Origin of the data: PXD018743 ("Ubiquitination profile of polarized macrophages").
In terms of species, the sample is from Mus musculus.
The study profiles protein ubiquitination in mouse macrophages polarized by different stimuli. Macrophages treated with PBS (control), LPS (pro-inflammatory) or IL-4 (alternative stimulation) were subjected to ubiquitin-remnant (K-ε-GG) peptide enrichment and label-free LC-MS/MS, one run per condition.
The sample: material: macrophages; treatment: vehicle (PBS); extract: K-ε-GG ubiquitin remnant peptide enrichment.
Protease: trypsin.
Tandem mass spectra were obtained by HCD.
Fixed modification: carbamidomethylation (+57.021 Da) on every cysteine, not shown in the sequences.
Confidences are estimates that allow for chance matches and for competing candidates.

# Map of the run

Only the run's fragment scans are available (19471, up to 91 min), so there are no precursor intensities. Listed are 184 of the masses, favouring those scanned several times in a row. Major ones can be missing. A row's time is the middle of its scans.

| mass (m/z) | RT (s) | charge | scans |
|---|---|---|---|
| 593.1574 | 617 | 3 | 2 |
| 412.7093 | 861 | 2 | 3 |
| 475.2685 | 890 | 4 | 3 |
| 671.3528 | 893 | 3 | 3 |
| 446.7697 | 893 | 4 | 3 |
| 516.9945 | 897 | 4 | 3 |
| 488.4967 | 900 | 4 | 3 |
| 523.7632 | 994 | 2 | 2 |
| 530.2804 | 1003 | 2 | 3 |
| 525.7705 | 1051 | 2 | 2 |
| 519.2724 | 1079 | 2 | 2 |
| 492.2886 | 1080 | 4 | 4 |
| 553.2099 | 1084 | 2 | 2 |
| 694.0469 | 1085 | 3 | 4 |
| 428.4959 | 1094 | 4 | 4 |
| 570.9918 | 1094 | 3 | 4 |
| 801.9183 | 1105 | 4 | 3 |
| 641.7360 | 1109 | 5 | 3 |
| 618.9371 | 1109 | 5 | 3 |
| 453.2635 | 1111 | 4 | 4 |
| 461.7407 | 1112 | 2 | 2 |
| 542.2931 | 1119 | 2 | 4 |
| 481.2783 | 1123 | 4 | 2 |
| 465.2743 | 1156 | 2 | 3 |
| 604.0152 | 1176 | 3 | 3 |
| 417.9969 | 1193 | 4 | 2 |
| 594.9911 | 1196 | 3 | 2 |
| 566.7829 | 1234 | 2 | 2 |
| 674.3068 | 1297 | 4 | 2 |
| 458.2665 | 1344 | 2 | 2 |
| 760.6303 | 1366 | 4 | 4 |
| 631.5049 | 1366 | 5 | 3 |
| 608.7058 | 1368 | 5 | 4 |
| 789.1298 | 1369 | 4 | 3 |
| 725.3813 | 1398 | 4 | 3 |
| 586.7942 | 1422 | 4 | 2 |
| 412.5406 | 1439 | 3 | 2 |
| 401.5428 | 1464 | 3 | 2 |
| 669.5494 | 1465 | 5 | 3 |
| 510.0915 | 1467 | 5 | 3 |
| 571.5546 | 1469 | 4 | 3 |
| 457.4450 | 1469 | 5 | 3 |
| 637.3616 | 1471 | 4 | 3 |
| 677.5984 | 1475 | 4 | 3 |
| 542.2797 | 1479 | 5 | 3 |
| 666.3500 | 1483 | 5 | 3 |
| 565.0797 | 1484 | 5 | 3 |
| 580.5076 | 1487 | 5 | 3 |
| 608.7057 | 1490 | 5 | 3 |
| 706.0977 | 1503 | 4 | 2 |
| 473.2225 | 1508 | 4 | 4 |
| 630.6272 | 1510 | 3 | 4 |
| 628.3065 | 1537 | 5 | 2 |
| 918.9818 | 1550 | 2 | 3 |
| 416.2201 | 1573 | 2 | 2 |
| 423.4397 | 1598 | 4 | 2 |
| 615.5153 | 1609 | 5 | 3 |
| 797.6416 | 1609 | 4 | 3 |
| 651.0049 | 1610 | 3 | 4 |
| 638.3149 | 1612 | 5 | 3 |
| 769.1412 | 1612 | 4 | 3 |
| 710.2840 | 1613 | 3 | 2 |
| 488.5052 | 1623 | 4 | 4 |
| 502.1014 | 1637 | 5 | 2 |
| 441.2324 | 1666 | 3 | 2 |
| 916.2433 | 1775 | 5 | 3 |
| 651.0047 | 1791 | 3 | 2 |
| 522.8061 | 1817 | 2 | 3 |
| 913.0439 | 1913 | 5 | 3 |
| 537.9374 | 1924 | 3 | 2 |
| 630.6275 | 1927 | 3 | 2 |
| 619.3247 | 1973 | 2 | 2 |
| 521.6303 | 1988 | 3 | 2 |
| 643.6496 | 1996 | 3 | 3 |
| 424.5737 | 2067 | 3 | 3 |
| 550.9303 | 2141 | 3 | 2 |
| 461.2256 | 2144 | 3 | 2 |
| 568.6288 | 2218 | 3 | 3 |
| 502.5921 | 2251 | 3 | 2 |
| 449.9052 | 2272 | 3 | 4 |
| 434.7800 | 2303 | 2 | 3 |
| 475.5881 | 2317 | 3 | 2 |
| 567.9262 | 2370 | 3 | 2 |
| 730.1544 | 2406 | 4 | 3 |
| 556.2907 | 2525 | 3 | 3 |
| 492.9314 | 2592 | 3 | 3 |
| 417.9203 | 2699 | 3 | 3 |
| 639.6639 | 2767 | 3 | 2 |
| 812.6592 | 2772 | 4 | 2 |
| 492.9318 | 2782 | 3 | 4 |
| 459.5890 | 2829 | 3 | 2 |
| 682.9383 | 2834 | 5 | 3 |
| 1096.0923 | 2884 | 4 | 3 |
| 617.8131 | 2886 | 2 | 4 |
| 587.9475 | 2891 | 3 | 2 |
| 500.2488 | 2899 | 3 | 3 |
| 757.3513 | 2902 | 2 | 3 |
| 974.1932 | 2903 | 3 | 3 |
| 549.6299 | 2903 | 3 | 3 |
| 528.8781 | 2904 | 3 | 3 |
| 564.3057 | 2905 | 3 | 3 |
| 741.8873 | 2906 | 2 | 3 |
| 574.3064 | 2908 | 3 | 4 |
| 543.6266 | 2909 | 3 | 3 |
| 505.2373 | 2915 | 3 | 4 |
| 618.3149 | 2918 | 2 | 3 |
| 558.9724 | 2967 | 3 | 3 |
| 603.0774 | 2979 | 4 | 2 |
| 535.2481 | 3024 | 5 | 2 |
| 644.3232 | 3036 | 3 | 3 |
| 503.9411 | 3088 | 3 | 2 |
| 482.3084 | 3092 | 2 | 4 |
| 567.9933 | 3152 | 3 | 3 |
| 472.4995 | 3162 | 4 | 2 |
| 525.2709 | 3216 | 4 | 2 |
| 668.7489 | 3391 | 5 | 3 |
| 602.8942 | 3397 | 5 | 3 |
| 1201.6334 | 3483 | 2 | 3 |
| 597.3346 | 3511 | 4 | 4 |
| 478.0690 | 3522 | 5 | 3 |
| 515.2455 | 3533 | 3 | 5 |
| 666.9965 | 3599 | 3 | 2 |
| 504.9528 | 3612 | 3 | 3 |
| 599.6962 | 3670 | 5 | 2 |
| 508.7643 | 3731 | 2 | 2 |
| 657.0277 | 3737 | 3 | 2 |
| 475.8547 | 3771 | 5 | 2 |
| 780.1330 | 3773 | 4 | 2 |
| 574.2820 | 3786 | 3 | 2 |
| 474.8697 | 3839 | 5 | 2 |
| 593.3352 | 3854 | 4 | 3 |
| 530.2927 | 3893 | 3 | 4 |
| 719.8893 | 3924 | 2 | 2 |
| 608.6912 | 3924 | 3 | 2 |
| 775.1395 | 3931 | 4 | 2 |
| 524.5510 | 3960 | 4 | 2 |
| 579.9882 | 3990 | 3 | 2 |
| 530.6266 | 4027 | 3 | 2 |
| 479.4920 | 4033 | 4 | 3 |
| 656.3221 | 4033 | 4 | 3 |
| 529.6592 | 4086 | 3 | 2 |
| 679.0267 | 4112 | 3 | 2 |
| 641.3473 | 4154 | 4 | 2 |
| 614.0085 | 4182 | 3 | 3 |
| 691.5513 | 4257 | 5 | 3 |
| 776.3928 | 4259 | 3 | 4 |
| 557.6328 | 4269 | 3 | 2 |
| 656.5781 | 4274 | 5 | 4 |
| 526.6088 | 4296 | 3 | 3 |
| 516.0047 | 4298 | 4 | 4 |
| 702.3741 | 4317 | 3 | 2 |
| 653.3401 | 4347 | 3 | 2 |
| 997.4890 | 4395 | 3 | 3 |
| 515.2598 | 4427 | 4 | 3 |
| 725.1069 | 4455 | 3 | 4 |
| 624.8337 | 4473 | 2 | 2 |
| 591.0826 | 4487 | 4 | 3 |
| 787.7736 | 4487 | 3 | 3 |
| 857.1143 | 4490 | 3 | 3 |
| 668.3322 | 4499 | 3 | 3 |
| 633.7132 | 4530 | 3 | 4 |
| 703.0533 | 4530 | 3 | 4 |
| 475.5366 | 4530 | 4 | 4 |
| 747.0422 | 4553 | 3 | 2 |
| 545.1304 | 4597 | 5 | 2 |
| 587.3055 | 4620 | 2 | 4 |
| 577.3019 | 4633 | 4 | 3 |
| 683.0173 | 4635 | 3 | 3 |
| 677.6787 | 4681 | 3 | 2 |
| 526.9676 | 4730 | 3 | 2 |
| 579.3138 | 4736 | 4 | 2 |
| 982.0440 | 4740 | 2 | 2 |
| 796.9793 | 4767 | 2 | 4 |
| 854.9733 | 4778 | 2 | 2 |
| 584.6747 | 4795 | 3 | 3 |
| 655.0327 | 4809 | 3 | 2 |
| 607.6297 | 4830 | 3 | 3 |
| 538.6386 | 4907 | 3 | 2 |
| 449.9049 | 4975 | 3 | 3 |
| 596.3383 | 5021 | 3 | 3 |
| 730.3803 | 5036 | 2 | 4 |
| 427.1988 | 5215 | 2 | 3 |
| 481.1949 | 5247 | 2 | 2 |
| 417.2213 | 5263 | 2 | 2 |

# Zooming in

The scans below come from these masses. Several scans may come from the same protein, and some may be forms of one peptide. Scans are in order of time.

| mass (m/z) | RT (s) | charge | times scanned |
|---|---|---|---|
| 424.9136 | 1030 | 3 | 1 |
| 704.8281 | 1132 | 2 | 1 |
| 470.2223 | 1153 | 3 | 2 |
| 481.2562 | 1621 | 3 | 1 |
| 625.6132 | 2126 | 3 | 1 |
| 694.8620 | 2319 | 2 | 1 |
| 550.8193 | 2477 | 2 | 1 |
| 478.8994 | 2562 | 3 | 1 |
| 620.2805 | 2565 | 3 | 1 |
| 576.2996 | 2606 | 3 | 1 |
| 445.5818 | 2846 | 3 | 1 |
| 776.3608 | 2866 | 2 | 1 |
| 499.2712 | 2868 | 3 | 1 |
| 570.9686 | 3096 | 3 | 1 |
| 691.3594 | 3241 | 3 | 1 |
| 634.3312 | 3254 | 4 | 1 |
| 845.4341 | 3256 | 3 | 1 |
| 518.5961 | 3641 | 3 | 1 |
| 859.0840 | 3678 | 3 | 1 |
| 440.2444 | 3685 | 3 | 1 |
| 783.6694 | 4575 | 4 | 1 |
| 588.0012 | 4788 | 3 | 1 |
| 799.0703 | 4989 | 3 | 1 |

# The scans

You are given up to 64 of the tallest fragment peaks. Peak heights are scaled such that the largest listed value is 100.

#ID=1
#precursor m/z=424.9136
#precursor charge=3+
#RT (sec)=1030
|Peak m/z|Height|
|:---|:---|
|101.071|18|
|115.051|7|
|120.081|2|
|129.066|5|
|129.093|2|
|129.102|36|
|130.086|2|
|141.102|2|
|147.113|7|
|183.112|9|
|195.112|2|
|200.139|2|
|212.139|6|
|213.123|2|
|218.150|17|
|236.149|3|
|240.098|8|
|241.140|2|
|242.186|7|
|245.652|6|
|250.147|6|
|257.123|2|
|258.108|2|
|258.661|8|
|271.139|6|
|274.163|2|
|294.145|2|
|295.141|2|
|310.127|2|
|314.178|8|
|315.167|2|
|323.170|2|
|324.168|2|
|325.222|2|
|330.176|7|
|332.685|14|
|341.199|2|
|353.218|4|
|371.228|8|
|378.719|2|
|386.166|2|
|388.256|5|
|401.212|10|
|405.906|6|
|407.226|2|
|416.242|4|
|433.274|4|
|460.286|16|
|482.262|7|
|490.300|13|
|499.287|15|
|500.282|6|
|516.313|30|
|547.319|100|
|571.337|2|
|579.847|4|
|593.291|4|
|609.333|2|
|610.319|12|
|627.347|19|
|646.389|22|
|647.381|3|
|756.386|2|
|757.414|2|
Peptide: KIEQQVSK(+114.04)AK
Estimated confidence: very high, 99%
From: Sphingosine-1-phosphate lyase 1 (Sgpl1, Q8R0X7)
Matched peaks: 547.319 y4, 129.102 y1-H2O, 646.389 y5, 627.347 b5, 101.071 immonium Q, 218.150 y2, 460.286 y3, 499.287 b4, 610.319 b5-NH3, 401.212 internal SK(+114.04)A, 240.098 internal EQ-H2O, 371.228 b3, 314.178 b5++, 482.262 b4-NH3, 330.176 internal SK(+114.04), 147.113 y1, 242.186 b2, 500.282 internal VSK(+114.04)A, 250.147 b4++, 353.218 b3-H2O, 130.086 y1-NH3, 757.414 y6-NH3, 200.139 y2-H2O, 386.166 internal EQQ, 258.108 internal EQ, 609.333 b5-H2O, 315.167 internal QVS, 241.140 b4-H2O++, 274.163 y4++, 378.719 y6-H2O++, 257.123 internal QQ, 407.226 b7++

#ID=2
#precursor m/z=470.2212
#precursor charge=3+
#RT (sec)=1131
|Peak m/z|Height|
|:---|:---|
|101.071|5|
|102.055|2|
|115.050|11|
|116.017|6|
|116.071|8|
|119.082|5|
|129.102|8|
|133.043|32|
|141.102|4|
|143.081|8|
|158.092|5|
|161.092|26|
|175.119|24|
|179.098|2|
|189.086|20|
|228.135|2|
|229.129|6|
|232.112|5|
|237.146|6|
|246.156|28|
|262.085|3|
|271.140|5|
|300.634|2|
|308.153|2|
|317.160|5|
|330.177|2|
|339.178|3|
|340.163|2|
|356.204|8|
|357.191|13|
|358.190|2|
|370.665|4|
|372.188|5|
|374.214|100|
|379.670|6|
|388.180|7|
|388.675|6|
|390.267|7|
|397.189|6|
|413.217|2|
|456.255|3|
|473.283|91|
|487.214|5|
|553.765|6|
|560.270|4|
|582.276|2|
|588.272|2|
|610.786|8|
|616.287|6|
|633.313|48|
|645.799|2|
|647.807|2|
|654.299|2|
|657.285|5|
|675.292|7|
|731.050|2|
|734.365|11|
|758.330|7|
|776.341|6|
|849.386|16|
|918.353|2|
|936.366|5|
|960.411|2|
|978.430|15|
Peptide: TSK(+114.04)EDTCVQAR
Estimated confidence: very high, 99%
From: Kinetochore protein Spc24 (Spc24, Q9D083)
Matched peaks: 374.214 y3, 473.283 y4, 633.313 y5, 133.043 immonium C(cam), 246.156 y2, 161.092 a2, 175.119 y1, 189.086 b2, 849.386 y7, 978.430 y8, 357.191 y3-NH3, 734.365 y6, 356.204 y3-H2O, 610.786 y9++, 675.292 b5, 758.330 b6-H2O, 776.341 b6, 388.675 b6++, 229.129 y2-NH3, 616.287 y5-NH3, 379.670 b6-H2O++, 237.146 y4++, 487.214 internal K(+114.04)ED, 657.285 b5-H2O, 372.188 internal K(+114.04)E, 158.092 y1-NH3, 936.366 b7, 317.160 y5++, 101.071 immonium Q, 560.270 b4, 456.255 y4-NH3, 262.085 internal TC, 179.098 y3-NH3++, 654.299 y10++, 645.799 y10-NH3++, 960.411 y8-H2O, 330.177 internal SK(+114.04), 918.353 b7-H2O, 413.217 b3-H2O, 228.135 internal VQ, 102.055 immonium E

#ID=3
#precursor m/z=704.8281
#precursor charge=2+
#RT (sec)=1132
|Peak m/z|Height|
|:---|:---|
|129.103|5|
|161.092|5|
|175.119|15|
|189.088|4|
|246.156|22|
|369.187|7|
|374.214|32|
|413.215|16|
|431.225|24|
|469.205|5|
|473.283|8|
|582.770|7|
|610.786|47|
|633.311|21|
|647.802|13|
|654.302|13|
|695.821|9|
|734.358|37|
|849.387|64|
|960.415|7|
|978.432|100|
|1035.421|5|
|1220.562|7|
Same neutral mass as scan 2, in a different charge state and at about the same time. Recurring here: scan 2's y3, y4, y5, y6, y7, y8, y9++ and y10++.
Peptide: TSK(+114.04)EDTCVQAR
Estimated confidence: very high, 99%
From: Kinetochore protein Spc24 (Spc24, Q9D083)
Matched peaks: 978.432 y8, 849.387 y7, 610.786 y9++, 734.358 y6, 374.214 y3, 431.225 b3, 246.156 y2, 633.311 y5, 413.215 b3-H2O, 175.119 y1, 654.302 y10++, 695.821 precursor-H2O++, 473.283 y4, 960.415 y8-H2O, 1220.562 y9, 161.092 a2, 189.088 b2

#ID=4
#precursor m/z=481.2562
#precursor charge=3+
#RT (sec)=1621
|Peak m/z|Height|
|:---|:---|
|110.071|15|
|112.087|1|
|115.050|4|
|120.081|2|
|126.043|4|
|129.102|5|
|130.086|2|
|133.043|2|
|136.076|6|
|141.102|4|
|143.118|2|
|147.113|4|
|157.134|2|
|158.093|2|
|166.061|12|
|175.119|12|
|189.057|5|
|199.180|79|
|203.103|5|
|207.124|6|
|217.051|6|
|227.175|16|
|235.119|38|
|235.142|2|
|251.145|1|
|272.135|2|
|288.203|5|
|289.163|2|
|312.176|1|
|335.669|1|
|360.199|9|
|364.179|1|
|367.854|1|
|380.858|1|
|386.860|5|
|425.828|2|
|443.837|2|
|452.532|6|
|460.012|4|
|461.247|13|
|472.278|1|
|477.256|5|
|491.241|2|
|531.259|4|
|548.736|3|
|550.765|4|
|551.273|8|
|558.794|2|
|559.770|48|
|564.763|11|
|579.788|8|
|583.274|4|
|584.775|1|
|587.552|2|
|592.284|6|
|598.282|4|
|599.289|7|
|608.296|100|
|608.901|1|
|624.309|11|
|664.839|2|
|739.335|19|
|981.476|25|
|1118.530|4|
Peptide: LIPHK(+114.04)DYTANR
Estimated confidence: very high, 99%
From: Mini-chromosome maintenance complex-binding protein (Mcmbp, Q8R3C0)
Matched peaks: 608.296 y9++, 199.180 a2, 559.770 y8++, 235.119 internal PH, 981.476 y7, 739.335 y6, 227.175 b2, 110.071 immonium H, 461.247 y4, 175.119 y1, 624.309 y5, 360.199 y3, 599.289 y9-H2O++, 136.076 immonium Y, 207.124 internal PH-CO, 592.284 internal PHK(+114.04)D, 477.256 internal PHK(+114.04), 550.765 y8-H2O++, 1118.530 y8, 289.163 y2, 664.839 y10++, 272.135 y2-NH3, 158.093 y1-NH3, 491.241 y7++, 112.087 immonium R-NH3

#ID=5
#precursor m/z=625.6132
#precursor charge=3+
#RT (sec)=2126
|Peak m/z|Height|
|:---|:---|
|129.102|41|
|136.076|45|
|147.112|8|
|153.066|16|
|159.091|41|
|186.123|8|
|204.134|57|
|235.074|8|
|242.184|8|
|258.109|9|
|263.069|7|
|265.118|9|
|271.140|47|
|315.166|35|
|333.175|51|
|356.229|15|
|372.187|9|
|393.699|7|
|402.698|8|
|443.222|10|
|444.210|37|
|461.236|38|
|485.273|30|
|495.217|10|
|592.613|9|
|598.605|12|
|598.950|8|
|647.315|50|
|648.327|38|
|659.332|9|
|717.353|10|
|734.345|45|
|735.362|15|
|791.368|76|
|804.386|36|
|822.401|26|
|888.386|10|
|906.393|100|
Peptide: LK(+114.04)EYSSM(+15.99)DGSWQEGK
Estimated confidence: very high, 99%
From: Sphingosine-1-phosphate lyase 1 (Sgpl1, Q8R0X7)
Matched peaks: 906.393 y8, 791.368 y7, 204.134 y2, 333.175 y3, 647.315 y5, 136.076 immonium Y, 734.345 y6, 159.091 immonium W, 129.102 y1-H2O, 648.327 b4, 461.236 y4, 444.210 y4-NH3, 804.386 b6-H2O, 315.166 y3-H2O, 485.273 b3, 822.401 b6, 735.362 b5, 356.229 b2, 888.386 y8-H2O, 443.222 y4-H2O, 717.353 b5-H2O, 258.109 internal QE, 372.187 internal K(+114.04)E, 235.074 internal SM(+15.99), 402.698 b6-H2O++, 186.123 y2-H2O, 147.112 y1, 263.069 internal M(+15.99)D

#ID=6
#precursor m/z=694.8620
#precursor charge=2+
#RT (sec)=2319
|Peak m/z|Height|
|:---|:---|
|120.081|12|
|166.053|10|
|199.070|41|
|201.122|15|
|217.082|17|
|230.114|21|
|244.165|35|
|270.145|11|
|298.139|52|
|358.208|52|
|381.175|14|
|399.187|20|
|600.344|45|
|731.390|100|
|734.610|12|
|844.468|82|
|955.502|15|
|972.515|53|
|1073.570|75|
Peptide: ESVTQIMK(+114.04)NPK
Estimated confidence: very high, 98%
From: Sphingosine-1-phosphate lyase 1 (Sgpl1, Q8R0X7)
Matched peaks: 731.390 y5, 844.468 y6, 1073.570 y8, 972.515 y7, 298.139 b3-H2O, 358.208 y3, 600.344 y4, 199.070 b2-H2O, 244.165 y2, 230.114 internal TQ, 399.187 b4-H2O, 217.082 b2, 955.502 y7-NH3, 201.122 internal VT

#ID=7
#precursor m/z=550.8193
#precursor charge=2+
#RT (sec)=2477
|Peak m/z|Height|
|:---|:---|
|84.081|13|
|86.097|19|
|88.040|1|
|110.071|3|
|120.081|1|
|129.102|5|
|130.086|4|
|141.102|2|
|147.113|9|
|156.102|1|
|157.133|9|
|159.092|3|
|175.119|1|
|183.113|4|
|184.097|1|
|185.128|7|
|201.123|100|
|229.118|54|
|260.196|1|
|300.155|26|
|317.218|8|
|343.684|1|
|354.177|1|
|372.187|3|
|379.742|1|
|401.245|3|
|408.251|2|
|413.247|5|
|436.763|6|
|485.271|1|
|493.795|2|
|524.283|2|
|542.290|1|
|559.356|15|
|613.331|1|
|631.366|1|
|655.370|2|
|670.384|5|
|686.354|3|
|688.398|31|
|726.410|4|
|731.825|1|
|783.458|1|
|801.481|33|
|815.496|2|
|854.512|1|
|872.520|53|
Peptide: DLALEK(+114.04)GIK
Estimated confidence: very high, 99%
From: Sphingosine-1-phosphate lyase 1 (Sgpl1, Q8R0X7)
Matched peaks: 201.123 a2, 229.118 b2, 872.520 y7, 801.481 y6, 688.398 y5, 300.155 b3, 86.097 immonium L/I, 559.356 y4, 84.081 immonium K-NH3, 157.133 internal LA-CO, 147.113 y1, 317.218 y3, 185.128 internal LA, 436.763 y7++, 129.102 y1-H2O, 413.247 internal K(+114.04)GI, 670.384 y5-H2O, 130.086 y1-NH3, 401.245 y6++, 372.187 internal EK(+114.04), 485.271 internal LEK(+114.04), 542.290 internal LEK(+114.04)G, 854.512 y7-H2O, 88.040 a1, 260.196 y2, 354.177 internal EK(+114.04)-H2O

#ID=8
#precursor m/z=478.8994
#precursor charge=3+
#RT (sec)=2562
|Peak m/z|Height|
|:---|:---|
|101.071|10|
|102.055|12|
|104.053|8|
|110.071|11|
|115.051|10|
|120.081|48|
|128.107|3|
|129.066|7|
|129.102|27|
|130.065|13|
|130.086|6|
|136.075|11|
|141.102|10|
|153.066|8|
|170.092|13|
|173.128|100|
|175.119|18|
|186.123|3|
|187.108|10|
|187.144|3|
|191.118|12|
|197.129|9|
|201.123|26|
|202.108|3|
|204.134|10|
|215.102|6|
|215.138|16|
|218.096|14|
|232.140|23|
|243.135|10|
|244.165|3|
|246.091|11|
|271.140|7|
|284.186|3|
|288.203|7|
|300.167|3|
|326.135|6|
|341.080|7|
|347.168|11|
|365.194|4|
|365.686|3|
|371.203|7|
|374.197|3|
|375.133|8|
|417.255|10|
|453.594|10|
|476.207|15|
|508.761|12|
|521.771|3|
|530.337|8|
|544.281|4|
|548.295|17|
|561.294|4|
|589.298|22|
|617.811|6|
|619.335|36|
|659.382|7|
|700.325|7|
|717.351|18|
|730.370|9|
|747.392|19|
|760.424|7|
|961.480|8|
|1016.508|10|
Peptide: NMEVDVQAMK(+114.04)R
Estimated confidence: very high, 99%
From: Sphingosine-1-phosphate lyase 1 (Sgpl1, Q8R0X7)
Matched peaks: 619.335 y4, 747.392 y5, 175.119 y1, 548.295 y3, 218.096 a2, 102.055 immonium E, 246.091 b2, 101.071 immonium Q, 417.255 y2, 730.370 y5-NH3, 104.053 immonium M, 375.133 b3, 961.480 y7, 374.197 y5++, 365.686 y5-NH3++, 521.771 y8-H2O++

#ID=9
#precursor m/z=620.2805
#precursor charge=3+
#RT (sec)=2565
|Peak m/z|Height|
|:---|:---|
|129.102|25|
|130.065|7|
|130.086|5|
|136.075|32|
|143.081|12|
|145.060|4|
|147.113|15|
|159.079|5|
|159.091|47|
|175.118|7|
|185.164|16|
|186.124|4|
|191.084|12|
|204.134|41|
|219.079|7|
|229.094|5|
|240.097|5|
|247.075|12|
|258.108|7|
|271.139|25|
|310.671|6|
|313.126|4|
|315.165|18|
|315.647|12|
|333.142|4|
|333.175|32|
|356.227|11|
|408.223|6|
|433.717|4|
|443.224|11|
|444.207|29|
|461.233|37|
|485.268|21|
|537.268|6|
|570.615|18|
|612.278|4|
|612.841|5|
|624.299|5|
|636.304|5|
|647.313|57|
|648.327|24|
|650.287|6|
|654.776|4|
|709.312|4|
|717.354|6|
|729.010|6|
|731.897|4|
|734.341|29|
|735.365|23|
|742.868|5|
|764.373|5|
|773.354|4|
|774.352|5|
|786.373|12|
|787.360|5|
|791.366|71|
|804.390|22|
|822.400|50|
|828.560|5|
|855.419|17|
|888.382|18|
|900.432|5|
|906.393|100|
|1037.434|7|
Against scan 5, the neutral mass is about 16.00 Da lighter. The peaks in common include scan 5's y1, y2, y3, y4, y5, y6, y7 and y8.
Peptide: LK(+114.04)EYSSMDGSWQEGK
Estimated confidence: very high, 99%
From: Sphingosine-1-phosphate lyase 1 (Sgpl1, Q8R0X7)
Matched peaks: 906.393 y8, 791.366 y7, 647.313 y5, 822.400 b6, 159.091 immonium W, 204.134 y2, 461.233 y4, 136.075 immonium Y, 333.175 y3, 444.207 y4-NH3, 734.341 y6, 129.102 y1-H2O, 648.327 b4, 735.365 b5, 804.390 b6-H2O, 485.268 b3, 888.382 y8-H2O, 315.165 y3-H2O, 147.113 y1, 191.084 internal SM-CO, 247.075 internal MD, 315.647 y5-NH3++, 443.224 y4-H2O, 356.227 b2, 1037.434 y9, 258.108 internal QE, 219.079 internal SM, 717.354 b5-H2O, 240.097 internal QE-H2O, 130.086 y1-NH3, 773.354 y7-H2O, 145.060 internal GS, 186.124 y2-H2O

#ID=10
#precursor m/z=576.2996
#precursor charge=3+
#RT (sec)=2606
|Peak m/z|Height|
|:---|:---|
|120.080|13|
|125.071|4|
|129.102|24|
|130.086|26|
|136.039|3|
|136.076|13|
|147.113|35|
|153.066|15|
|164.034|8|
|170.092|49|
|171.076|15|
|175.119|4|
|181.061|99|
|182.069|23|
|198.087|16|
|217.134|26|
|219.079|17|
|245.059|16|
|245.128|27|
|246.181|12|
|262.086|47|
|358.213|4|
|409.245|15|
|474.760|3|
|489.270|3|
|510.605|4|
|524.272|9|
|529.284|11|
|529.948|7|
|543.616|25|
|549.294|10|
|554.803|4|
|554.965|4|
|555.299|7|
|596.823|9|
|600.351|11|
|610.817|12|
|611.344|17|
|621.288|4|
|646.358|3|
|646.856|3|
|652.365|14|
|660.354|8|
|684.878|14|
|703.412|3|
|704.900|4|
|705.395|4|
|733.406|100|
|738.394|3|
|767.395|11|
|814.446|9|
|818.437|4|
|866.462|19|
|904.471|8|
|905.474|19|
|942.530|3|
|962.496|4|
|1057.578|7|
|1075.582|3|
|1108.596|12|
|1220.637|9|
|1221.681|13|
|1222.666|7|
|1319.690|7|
Peptide: NM(+15.99)PFLK(+114.04)VDKDYVK
Estimated confidence: very high, 99%
From: Sphingosine-1-phosphate lyase 1 (Sgpl1, Q8R0X7)
Matched peaks: 733.406 y11++, 262.086 b2, 147.113 y1, 245.128 internal PF, 130.086 y1-NH3, 217.134 internal PF-CO, 129.102 y1-H2O, 866.462 y7, 611.344 y9++, 198.087 b2-CH4SO, 245.059 b2-NH3, 409.245 y3, 684.878 y10++, 652.365 y5, 1221.681 y9, 120.080 immonium F, 136.076 immonium Y, 1108.596 y8, 246.181 y2, 767.395 y6, 600.351 internal PFLK(+114.04), 814.446 internal PFLK(+114.04)VD, 524.272 y4, 555.299 precursor-CH4SO+++ 13C, 358.213 internal PFL, 554.965 precursor-CH4SO+++, 554.803 y8++, 489.270 y11+++

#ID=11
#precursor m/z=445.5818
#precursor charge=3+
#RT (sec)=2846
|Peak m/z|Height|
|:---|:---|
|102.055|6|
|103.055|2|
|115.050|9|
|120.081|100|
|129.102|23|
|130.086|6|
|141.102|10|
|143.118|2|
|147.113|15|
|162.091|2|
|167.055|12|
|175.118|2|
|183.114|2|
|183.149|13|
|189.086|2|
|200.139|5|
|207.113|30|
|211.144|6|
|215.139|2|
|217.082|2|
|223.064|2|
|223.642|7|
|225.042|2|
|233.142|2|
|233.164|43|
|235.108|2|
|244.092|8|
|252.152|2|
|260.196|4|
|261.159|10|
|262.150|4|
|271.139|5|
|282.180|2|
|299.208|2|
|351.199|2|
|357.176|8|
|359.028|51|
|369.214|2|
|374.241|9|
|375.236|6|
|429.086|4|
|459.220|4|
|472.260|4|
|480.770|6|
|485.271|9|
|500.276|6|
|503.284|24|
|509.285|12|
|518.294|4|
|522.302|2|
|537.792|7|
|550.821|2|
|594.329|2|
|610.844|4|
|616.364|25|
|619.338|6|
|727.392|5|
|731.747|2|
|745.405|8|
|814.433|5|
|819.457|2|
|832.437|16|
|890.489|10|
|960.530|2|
Peptide: FLK(+114.04)SELENIK
Estimated confidence: very high, 99%
From: Sphingosine-1-phosphate lyase 1 (Sgpl1, Q8R0X7)
Matched peaks: 120.081 immonium F, 233.164 a2, 616.364 y5, 503.284 y4, 129.102 y1-H2O, 832.437 y7, 147.113 y1, 261.159 b2, 374.241 y3, 485.271 y4-H2O, 745.405 y6, 244.092 internal EN, 357.176 internal LEN, 537.792 y8++, 102.055 immonium E, 130.086 y1-NH3, 727.392 y6-H2O, 260.196 y2, 459.220 internal K(+114.04)SE, 189.086 internal SE-CO, 252.152 b3++, 217.082 internal SE, 594.329 y9++

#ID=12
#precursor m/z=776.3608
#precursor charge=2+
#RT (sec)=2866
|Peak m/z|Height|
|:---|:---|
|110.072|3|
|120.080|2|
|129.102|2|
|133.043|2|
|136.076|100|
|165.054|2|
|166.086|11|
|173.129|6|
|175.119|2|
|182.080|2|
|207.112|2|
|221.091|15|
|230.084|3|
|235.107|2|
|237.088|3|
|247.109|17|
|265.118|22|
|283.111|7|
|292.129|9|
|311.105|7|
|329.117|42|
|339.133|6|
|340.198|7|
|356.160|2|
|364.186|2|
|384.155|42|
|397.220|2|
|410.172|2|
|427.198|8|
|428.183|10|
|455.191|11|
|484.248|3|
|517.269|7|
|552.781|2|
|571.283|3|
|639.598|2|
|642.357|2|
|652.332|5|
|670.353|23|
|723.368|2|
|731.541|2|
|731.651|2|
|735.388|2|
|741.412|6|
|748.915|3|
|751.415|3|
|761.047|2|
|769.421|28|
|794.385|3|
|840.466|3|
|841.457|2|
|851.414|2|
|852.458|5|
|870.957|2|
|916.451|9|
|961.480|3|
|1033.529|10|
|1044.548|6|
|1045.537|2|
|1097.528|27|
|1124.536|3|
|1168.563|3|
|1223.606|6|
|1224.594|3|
Peptide: YGYAPK(+114.04)GSSVVM(+15.99)Y
Estimated confidence: very high, 99%
From: Sphingosine-1-phosphate lyase 1 (Sgpl1, Q8R0X7)
Matched peaks: 136.076 immonium Y, 384.155 b3, 329.117 y2, 1097.528 y9, 670.353 internal PK(+114.04)GSSV, 265.118 y2-CH4SO, 247.109 internal VM(+15.99), 221.091 b2, 455.191 b4, 1033.529 y9-CH4SO, 428.183 y3, 292.129 internal GYA, 427.198 a4, 340.198 internal PK(+114.04), 311.105 y2-H2O, 1223.606 b11, 571.283 internal PK(+114.04)GSS, 484.248 internal PK(+114.04)GS, 794.385 b6, 1168.563 y10, 1124.536 b10, 397.220 internal PK(+114.04)G, 182.080 y1, 356.160 a3, 851.414 b7, 235.107 internal YA, 410.172 y3-H2O, 207.112 internal YA-CO, 364.186 y3-CH4SO

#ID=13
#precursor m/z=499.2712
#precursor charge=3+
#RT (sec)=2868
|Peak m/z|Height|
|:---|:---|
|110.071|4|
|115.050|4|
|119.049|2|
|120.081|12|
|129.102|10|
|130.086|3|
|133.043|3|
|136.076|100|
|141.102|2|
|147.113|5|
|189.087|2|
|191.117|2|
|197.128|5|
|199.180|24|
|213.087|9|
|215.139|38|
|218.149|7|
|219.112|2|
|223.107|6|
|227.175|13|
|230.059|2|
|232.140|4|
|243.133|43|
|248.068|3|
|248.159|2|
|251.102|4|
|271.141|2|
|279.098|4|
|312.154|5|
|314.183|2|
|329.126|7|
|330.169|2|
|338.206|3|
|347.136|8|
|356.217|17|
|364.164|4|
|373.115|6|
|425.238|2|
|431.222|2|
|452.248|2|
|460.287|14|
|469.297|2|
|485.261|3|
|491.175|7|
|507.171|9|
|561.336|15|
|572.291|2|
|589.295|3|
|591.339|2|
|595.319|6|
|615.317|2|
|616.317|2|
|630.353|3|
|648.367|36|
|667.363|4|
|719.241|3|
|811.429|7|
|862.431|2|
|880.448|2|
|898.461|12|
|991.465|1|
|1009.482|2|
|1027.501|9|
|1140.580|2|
Peptide: LEILESYSTK(+114.04)AK
Estimated confidence: very high, 99%
From: Sphingosine-1-phosphate lyase 1 (Sgpl1, Q8R0X7)
Matched peaks: 136.076 immonium Y, 243.133 b2, 215.139 a2, 648.367 y5, 199.180 internal IL-CO, 356.217 b3, 561.336 y4, 460.287 y3, 227.175 internal IL, 898.461 y7, 129.102 y1-H2O, 1027.501 y8, 218.149 y2, 811.429 y6, 223.107 internal SY-CO, 147.113 y1, 667.363 b6-H2O, 251.102 internal SY, 338.206 b3-H2O, 630.353 y5-H2O, 130.086 y1-NH3, 485.261 internal EILE, 314.183 internal K(+114.04)A, 431.222 internal STK(+114.04), 1140.580 y9, 189.087 internal ST, 880.448 y7-H2O, 469.297 b4

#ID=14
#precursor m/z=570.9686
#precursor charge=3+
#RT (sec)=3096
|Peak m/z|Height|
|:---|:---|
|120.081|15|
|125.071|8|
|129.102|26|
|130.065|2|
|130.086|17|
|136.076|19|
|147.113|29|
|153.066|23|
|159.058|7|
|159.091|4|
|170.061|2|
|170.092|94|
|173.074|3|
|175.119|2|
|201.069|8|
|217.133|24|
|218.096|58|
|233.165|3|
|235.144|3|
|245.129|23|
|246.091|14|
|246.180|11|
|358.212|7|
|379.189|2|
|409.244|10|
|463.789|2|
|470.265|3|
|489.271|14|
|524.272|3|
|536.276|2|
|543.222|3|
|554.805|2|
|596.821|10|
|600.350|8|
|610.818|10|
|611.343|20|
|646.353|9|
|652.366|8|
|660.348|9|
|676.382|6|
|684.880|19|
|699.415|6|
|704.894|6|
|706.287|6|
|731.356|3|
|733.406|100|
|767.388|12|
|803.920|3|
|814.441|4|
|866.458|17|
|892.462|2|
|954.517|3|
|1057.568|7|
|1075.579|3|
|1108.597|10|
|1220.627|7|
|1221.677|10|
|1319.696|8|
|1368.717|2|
Against scan 10, the neutral mass is about 15.99 Da lighter. Shared peaks include scan 10's y7, y8, y8++, y9, y9++, y10++, y11++ and y11+++. Moved by the same mass: that scan's b2 to 246.091.
Peptide: NMPFLK(+114.04)VDKDYVK
Estimated confidence: very high, 99%
From: Sphingosine-1-phosphate lyase 1 (Sgpl1, Q8R0X7)
Matched peaks: 733.406 y11++, 218.096 a2, 147.113 y1, 129.102 y1-H2O, 217.133 internal PF-CO, 245.129 internal PF, 611.343 y9++, 136.076 immonium Y, 684.880 y10++, 130.086 y1-NH3, 866.458 y7, 120.081 immonium F, 489.271 y11+++, 246.091 b2, 767.388 y6, 246.180 y2, 1221.677 y9, 409.244 y3, 1108.597 y8, 652.366 y5, 600.350 internal PFLK(+114.04), 358.212 internal PFL, 699.415 internal PFLK(+114.04)V, 814.441 internal PFLK(+114.04)VD, 524.272 y4, 554.805 y8++

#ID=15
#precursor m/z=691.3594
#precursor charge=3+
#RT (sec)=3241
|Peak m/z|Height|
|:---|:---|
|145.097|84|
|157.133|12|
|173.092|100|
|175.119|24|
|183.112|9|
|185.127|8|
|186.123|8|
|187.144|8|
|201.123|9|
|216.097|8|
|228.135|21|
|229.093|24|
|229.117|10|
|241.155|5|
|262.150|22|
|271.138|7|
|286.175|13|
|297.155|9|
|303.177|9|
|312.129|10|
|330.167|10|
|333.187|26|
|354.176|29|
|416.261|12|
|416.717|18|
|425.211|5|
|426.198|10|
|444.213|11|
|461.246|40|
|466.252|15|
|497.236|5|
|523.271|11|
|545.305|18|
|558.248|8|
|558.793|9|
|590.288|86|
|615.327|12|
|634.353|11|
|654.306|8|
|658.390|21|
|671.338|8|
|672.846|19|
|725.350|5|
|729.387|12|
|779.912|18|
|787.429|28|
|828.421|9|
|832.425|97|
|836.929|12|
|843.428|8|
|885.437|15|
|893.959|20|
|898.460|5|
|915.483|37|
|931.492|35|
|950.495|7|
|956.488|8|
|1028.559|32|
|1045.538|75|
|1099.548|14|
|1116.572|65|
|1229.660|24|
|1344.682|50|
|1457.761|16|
Peptide: TALNNTLDLANVK(+114.04)EQASR
Estimated confidence: very high, 99%
From: WASH complex subunit 5 (Washc5, Q8C2E7)
Matched peaks: 173.092 b2, 832.425 y6, 590.288 y5, 145.097 a2, 1045.538 y8, 1116.572 y9, 1344.682 y11, 461.246 y4, 931.492 y7, 333.187 y3, 1229.660 y10, 175.119 y1, 229.093 internal NN, 262.150 y2, 228.135 internal LN, 893.959 y15++, 672.846 y11++, 779.912 y13++, 416.717 y6++, 1457.761 y12, 466.252 y7++, 885.437 y15-NH3++, 1099.548 y9-NH3, 286.175 b3, 836.929 y14++, 157.133 internal AL-CO, 729.387 y12++, 615.327 y10++, 523.271 y8++, 229.117 internal LD, 330.167 internal TLD, 828.421 y14-NH3++, 558.793 y9++, 201.123 internal LD-CO, 216.097 internal NT, 185.127 internal AL, 950.495 y16++, 497.236 b5-NH3

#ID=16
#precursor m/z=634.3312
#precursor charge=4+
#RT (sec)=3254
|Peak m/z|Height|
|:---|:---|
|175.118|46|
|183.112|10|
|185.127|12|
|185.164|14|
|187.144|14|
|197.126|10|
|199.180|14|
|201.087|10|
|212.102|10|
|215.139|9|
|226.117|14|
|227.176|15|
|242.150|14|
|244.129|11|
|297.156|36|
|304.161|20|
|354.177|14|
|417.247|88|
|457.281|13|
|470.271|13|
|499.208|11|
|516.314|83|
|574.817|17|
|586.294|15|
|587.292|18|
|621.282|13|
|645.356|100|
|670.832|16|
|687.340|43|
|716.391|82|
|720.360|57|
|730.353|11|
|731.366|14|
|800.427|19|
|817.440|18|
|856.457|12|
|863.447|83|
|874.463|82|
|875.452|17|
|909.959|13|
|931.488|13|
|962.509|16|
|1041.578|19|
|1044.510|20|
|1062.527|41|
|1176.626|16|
Peptide: VDKDYVK(+114.04)TLPAQGMGTAEVLER
Estimated confidence: high, 95%
From: Sphingosine-1-phosphate lyase 1 (Sgpl1, Q8R0X7)
Matched peaks: 645.356 y5, 417.247 y3, 516.314 y4, 874.463 y8, 716.391 y6, 720.360 b6, 175.118 y1, 1062.527 y10, 297.156 internal PAQ, 304.161 y2, 1044.510 y10-H2O, 800.427 y7-NH3, 817.440 y7, 587.292 y11-NH3++, 1176.626 b9, 962.509 b7, 670.832 y13-H2O++, 731.366 y19+++, 187.144 internal TL-CO, 354.177 internal PAQG, 621.282 b5, 909.959 b16++, 856.457 y8-H2O, 244.129 internal DK, 201.087 internal AE, 215.139 internal TL

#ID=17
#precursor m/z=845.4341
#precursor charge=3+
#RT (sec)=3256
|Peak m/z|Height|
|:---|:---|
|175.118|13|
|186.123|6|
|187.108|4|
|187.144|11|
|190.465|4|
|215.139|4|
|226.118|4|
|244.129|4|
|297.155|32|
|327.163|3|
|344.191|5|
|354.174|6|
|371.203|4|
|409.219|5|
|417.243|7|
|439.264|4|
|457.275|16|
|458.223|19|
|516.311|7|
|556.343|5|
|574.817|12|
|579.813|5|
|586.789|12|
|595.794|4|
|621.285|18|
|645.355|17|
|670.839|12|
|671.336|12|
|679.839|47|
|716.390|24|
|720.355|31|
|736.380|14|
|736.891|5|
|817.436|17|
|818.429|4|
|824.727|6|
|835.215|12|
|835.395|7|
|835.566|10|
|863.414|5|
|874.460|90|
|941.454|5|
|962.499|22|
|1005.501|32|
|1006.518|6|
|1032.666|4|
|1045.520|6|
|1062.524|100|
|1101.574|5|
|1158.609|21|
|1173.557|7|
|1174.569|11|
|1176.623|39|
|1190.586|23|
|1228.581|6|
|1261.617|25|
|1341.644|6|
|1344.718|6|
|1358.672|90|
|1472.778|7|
The same neutral mass as scan 16, in a different charge state and at about the same time. Recurring here: that scan's y1, y3, y4, y5, y6, y7, y8 and y10.
Peptide: VDKDYVK(+114.04)TLPAQGMGTAEVLER
Estimated confidence: very high, 99%
From: Sphingosine-1-phosphate lyase 1 (Sgpl1, Q8R0X7)
Matched peaks: 1062.524 y10, 874.460 y8, 1358.672 y13, 679.839 y13++, 1176.623 b9, 297.155 internal PAQ, 1005.501 y9, 720.355 b6, 1261.617 y12, 716.390 y6, 1190.586 y11, 962.499 b7, 1158.609 b9-H2O, 458.223 b4, 621.285 b5, 645.355 y5, 817.436 y7, 457.275 internal K(+114.04)TL, 736.380 y14++, 175.118 y1, 671.336 y13-H2O++ 13C, 670.839 y13-H2O++, 586.789 y11-H2O++, 187.144 internal TL-CO, 516.311 y4, 1173.557 y11-NH3, 417.243 y3, 1472.778 b12, 1344.718 b11, 1341.644 y13-NH3, 354.174 internal PAQG, 1045.520 b8-H2O, 579.813 b9-H2O++, 736.891 b12++, 409.219 y7++, 556.343 internal VK(+114.04)TL, 344.191 internal K(+114.04)T, 215.139 internal TL, 187.108 a2, 595.794 y11++, 244.129 internal DK, 439.264 internal K(+114.04)TL-H2O

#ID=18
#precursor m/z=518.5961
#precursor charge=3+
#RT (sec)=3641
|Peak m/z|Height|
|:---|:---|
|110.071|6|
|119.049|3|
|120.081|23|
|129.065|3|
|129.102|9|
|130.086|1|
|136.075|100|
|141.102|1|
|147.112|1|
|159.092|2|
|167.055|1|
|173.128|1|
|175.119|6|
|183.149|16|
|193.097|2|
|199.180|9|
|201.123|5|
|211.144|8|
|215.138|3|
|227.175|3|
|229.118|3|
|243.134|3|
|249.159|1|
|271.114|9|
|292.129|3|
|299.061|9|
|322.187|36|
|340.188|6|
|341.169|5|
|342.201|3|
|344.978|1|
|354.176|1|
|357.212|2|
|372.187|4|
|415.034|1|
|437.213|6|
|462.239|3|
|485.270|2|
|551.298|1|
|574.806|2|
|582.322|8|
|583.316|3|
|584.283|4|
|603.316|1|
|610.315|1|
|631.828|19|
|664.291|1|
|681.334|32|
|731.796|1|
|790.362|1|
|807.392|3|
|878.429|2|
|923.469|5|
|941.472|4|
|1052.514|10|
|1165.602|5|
Peptide: AGYPLEK(+114.04)PFDFR
Estimated confidence: very high, 99%
From: Sphingosine-1-phosphate lyase 1 (Sgpl1, Q8R0X7)
Matched peaks: 136.075 immonium Y, 322.187 y2, 681.334 y5, 120.081 immonium F, 631.828 y9++, 183.149 internal PL-CO, 1052.514 y7, 582.322 internal PLEK(+114.04), 211.144 internal PL, 340.188 internal PLE, 437.213 y3, 175.119 y1, 341.169 y5++, 1165.602 y8, 923.469 y6, 584.283 y4, 372.187 internal EK(+114.04), 215.138 internal LE-CO, 129.065 b2, 462.239 y6++, 292.129 b3, 243.134 internal LE, 485.270 internal LEK(+114.04), 354.176 internal EK(+114.04)-H2O

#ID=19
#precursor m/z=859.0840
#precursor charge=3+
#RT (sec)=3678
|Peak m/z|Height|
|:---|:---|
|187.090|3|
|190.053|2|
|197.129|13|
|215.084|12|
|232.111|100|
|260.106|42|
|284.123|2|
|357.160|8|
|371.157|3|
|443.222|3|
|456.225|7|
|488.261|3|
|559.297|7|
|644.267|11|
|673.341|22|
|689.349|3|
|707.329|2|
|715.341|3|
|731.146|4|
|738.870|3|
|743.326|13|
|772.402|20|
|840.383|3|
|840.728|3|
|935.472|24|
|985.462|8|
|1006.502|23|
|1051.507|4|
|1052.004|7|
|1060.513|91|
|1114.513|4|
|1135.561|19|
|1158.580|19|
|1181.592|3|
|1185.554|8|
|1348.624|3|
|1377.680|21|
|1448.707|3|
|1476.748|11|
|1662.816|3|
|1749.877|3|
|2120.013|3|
Peptide: CVPVPGESSWVK(+114.04)EAYVNANQAR
Estimated confidence: very high, 99%
From: Mini-chromosome maintenance complex-binding protein (Mcmbp, Q8R3C0)
Matched peaks: 232.111 a2, 1060.513 y18++, 260.106 b2, 935.472 y8, 1006.502 y9, 673.341 y6, 1377.680 y11, 772.402 y7, 1158.580 y20++, 1135.561 y10, 197.129 internal VP, 1476.748 y12, 644.267 internal PGESSW, 357.160 b3, 1052.004 y18-NH3++, 559.297 y5, 456.225 b4, 1051.507 y18-H2O++, 2120.013 y18, 371.157 internal PGES, 488.261 y4, 443.222 internal K(+114.04)EA, 689.349 y11++, 1749.877 y14, 1662.816 y13, 738.870 y12++, 284.123 internal PGE

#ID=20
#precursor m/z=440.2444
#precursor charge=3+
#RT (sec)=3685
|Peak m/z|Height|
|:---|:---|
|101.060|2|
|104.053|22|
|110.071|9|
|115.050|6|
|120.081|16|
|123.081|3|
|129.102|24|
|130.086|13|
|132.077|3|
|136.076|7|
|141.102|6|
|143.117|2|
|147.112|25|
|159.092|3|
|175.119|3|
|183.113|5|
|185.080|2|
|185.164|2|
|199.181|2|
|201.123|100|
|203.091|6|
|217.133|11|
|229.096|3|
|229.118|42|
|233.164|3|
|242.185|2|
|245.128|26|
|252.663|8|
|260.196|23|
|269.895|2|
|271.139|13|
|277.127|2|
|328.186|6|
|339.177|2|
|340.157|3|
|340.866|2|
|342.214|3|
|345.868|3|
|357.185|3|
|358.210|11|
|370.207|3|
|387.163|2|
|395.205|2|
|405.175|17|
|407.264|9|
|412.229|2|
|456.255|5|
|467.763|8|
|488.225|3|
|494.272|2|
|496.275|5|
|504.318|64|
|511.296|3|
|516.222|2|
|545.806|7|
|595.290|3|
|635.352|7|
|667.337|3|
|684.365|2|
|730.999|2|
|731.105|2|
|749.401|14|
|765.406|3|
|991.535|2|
Peptide: DLVK(+114.04)NMPFLK
Estimated confidence: very high, 99%
From: Sphingosine-1-phosphate lyase 1 (Sgpl1, Q8R0X7)
Matched peaks: 201.123 a2, 504.318 y4, 229.118 b2, 245.128 internal PF, 147.112 y1, 129.102 y1-H2O, 260.196 y2, 104.053 immonium M, 120.081 immonium F, 749.401 y6, 130.086 y1-NH3, 217.133 internal PF-CO, 358.210 internal PFL, 407.264 y3, 252.663 y4++, 635.352 y5, 545.806 y8++, 328.186 b3, 456.255 internal VK(+114.04)N, 496.275 y7++, 667.337 b5-NH3, 357.185 internal K(+114.04)N, 488.225 internal K(+114.04)NM, 342.214 internal VK(+114.04), 242.185 y2-H2O, 684.365 b5, 991.535 y7

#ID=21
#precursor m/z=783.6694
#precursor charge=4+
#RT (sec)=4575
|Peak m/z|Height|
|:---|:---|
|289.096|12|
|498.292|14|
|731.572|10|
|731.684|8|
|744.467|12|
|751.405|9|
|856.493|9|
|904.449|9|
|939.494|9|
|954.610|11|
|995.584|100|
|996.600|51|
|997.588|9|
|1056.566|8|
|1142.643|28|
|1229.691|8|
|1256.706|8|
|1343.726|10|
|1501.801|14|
Peptide: LVLSANKFENLCQISASNFPSLTHLSIK
Estimated confidence: low, 60%
From: CD180 antigen (Cd180, Q62192), if the peptide is right
Matched peaks: 995.584 y9, 1142.643 y10, 498.292 y9++, 1501.801 y14, 289.096 internal CQ, 1343.726 y12, 856.493 b8-NH3, 751.405 y14++, 1256.706 y11, 1229.691 b11, 1056.566 y19-H2O++

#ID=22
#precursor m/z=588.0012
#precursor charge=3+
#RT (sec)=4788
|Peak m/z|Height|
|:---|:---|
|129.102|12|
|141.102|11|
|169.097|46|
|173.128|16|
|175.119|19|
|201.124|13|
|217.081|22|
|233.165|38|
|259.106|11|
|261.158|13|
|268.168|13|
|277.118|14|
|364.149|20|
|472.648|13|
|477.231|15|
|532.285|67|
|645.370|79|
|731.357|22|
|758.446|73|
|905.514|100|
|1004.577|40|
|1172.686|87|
Peptide: LSEFIPAVFLLK(+114.04)DR
Estimated confidence: very high, 99%
From: WASH complex subunit 5 (Washc5, Q8C2E7)
Matched peaks: 905.514 y6, 1172.686 y9, 645.370 y4, 758.446 y5, 532.285 y3, 169.097 internal PA, 1004.577 y7, 233.165 internal FI-CO, 217.081 internal SE, 364.149 internal SEF, 175.119 y1, 173.128 a2, 477.231 b4, 277.118 internal EF, 261.158 internal FI, 268.168 internal PAV, 201.124 b2, 141.102 internal PA-CO, 259.106 internal EF-H2O

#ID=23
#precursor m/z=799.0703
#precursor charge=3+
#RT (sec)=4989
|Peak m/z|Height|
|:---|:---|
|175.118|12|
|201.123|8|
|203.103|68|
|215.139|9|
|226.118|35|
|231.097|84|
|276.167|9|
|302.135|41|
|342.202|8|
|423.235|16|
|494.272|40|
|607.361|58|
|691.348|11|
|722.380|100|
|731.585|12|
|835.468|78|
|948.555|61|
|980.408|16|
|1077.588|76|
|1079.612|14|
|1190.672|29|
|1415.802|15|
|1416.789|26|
Peptide: TEAFK(+114.04)ECPQLELLDLAFTR
Estimated confidence: very high, 99%
From: CD180 antigen (Cd180, Q62192)
Matched peaks: 722.380 y6, 231.097 b2, 835.468 y7, 1077.588 y9, 203.103 a2, 948.555 y8, 607.361 y5, 302.135 b3, 494.272 y4, 226.118 internal PQ, 1190.672 y10, 980.408 b7, 423.235 y3, 1415.802 y12, 175.118 y1, 691.348 b5, 276.167 y2, 342.202 internal LLD

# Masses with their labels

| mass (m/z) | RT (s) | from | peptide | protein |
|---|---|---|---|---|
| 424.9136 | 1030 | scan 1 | KIEQQVSK(+114.04)AK | Sgpl1 |
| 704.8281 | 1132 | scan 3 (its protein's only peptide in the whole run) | TSK(+114.04)EDTCVQAR | Spc24 (rests on one peptide) |
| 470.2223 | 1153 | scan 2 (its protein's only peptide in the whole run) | TSK(+114.04)EDTCVQAR | Spc24 (rests on one peptide) |
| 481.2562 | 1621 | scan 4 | LIPHK(+114.04)DYTANR | Mcmbp |
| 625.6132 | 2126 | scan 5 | LK(+114.04)EYSSM(+15.99)DGSWQEGK | Sgpl1 |
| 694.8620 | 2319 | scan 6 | ESVTQIMK(+114.04)NPK | Sgpl1 |
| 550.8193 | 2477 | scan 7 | DLALEK(+114.04)GIK | Sgpl1 |
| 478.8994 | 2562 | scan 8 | NMEVDVQAMK(+114.04)R | Sgpl1 |
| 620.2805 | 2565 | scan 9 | LK(+114.04)EYSSMDGSWQEGK | Sgpl1 |
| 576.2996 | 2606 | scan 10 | NM(+15.99)PFLK(+114.04)VDKDYVK | Sgpl1 |
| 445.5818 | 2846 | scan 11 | FLK(+114.04)SELENIK | Sgpl1 |
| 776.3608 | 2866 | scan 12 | YGYAPK(+114.04)GSSVVM(+15.99)Y | Sgpl1 |
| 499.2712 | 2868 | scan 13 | LEILESYSTK(+114.04)AK | Sgpl1 |
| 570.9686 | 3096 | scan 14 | NMPFLK(+114.04)VDKDYVK | Sgpl1 |
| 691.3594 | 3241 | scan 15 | TALNNTLDLANVK(+114.04)EQASR | Washc5 |
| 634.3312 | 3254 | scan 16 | VDKDYVK(+114.04)TLPAQGMGTAEVLER | Sgpl1 |
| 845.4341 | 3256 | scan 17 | VDKDYVK(+114.04)TLPAQGMGTAEVLER | Sgpl1 |
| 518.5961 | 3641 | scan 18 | AGYPLEK(+114.04)PFDFR | Sgpl1 |
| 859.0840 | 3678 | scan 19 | CVPVPGESSWVK(+114.04)EAYVNANQAR | Mcmbp |
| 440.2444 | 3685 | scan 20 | DLVK(+114.04)NMPFLK | Sgpl1 |
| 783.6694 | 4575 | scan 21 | LVLSANKFENLCQISASNFPSLTHLSIK (uncertain) | Cd180, if the peptide is right |
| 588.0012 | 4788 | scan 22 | LSEFIPAVFLLK(+114.04)DR | Washc5 |
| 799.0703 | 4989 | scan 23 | TEAFK(+114.04)ECPQLELLDLAFTR | Cd180 |

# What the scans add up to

- Scans 1, 5, 6, 7, 8, 9, 10, 11, 12, 13, 14, 16, 17, 18 and 20: 12 peptides of Sphingosine-1-phosphate lyase 1 (Sgpl1, Q8R0X7). These scans cover residues 16-27, 87-96, 98-144, 223-231, 264-274, 329-340, 354-366, 429-438 and 506-516 of its 568 residues.
- Scans 4 and 19: 2 peptides of Mini-chromosome maintenance complex-binding protein (Mcmbp, Q8R3C0). These scans cover residues 131-152 and 432-442 of its 642 residues.
- Scans 15 and 22: 2 peptides of WASH complex subunit 5 (Washc5, Q8C2E7). These scans cover residues 32-45 and 312-329 of its 1159 residues.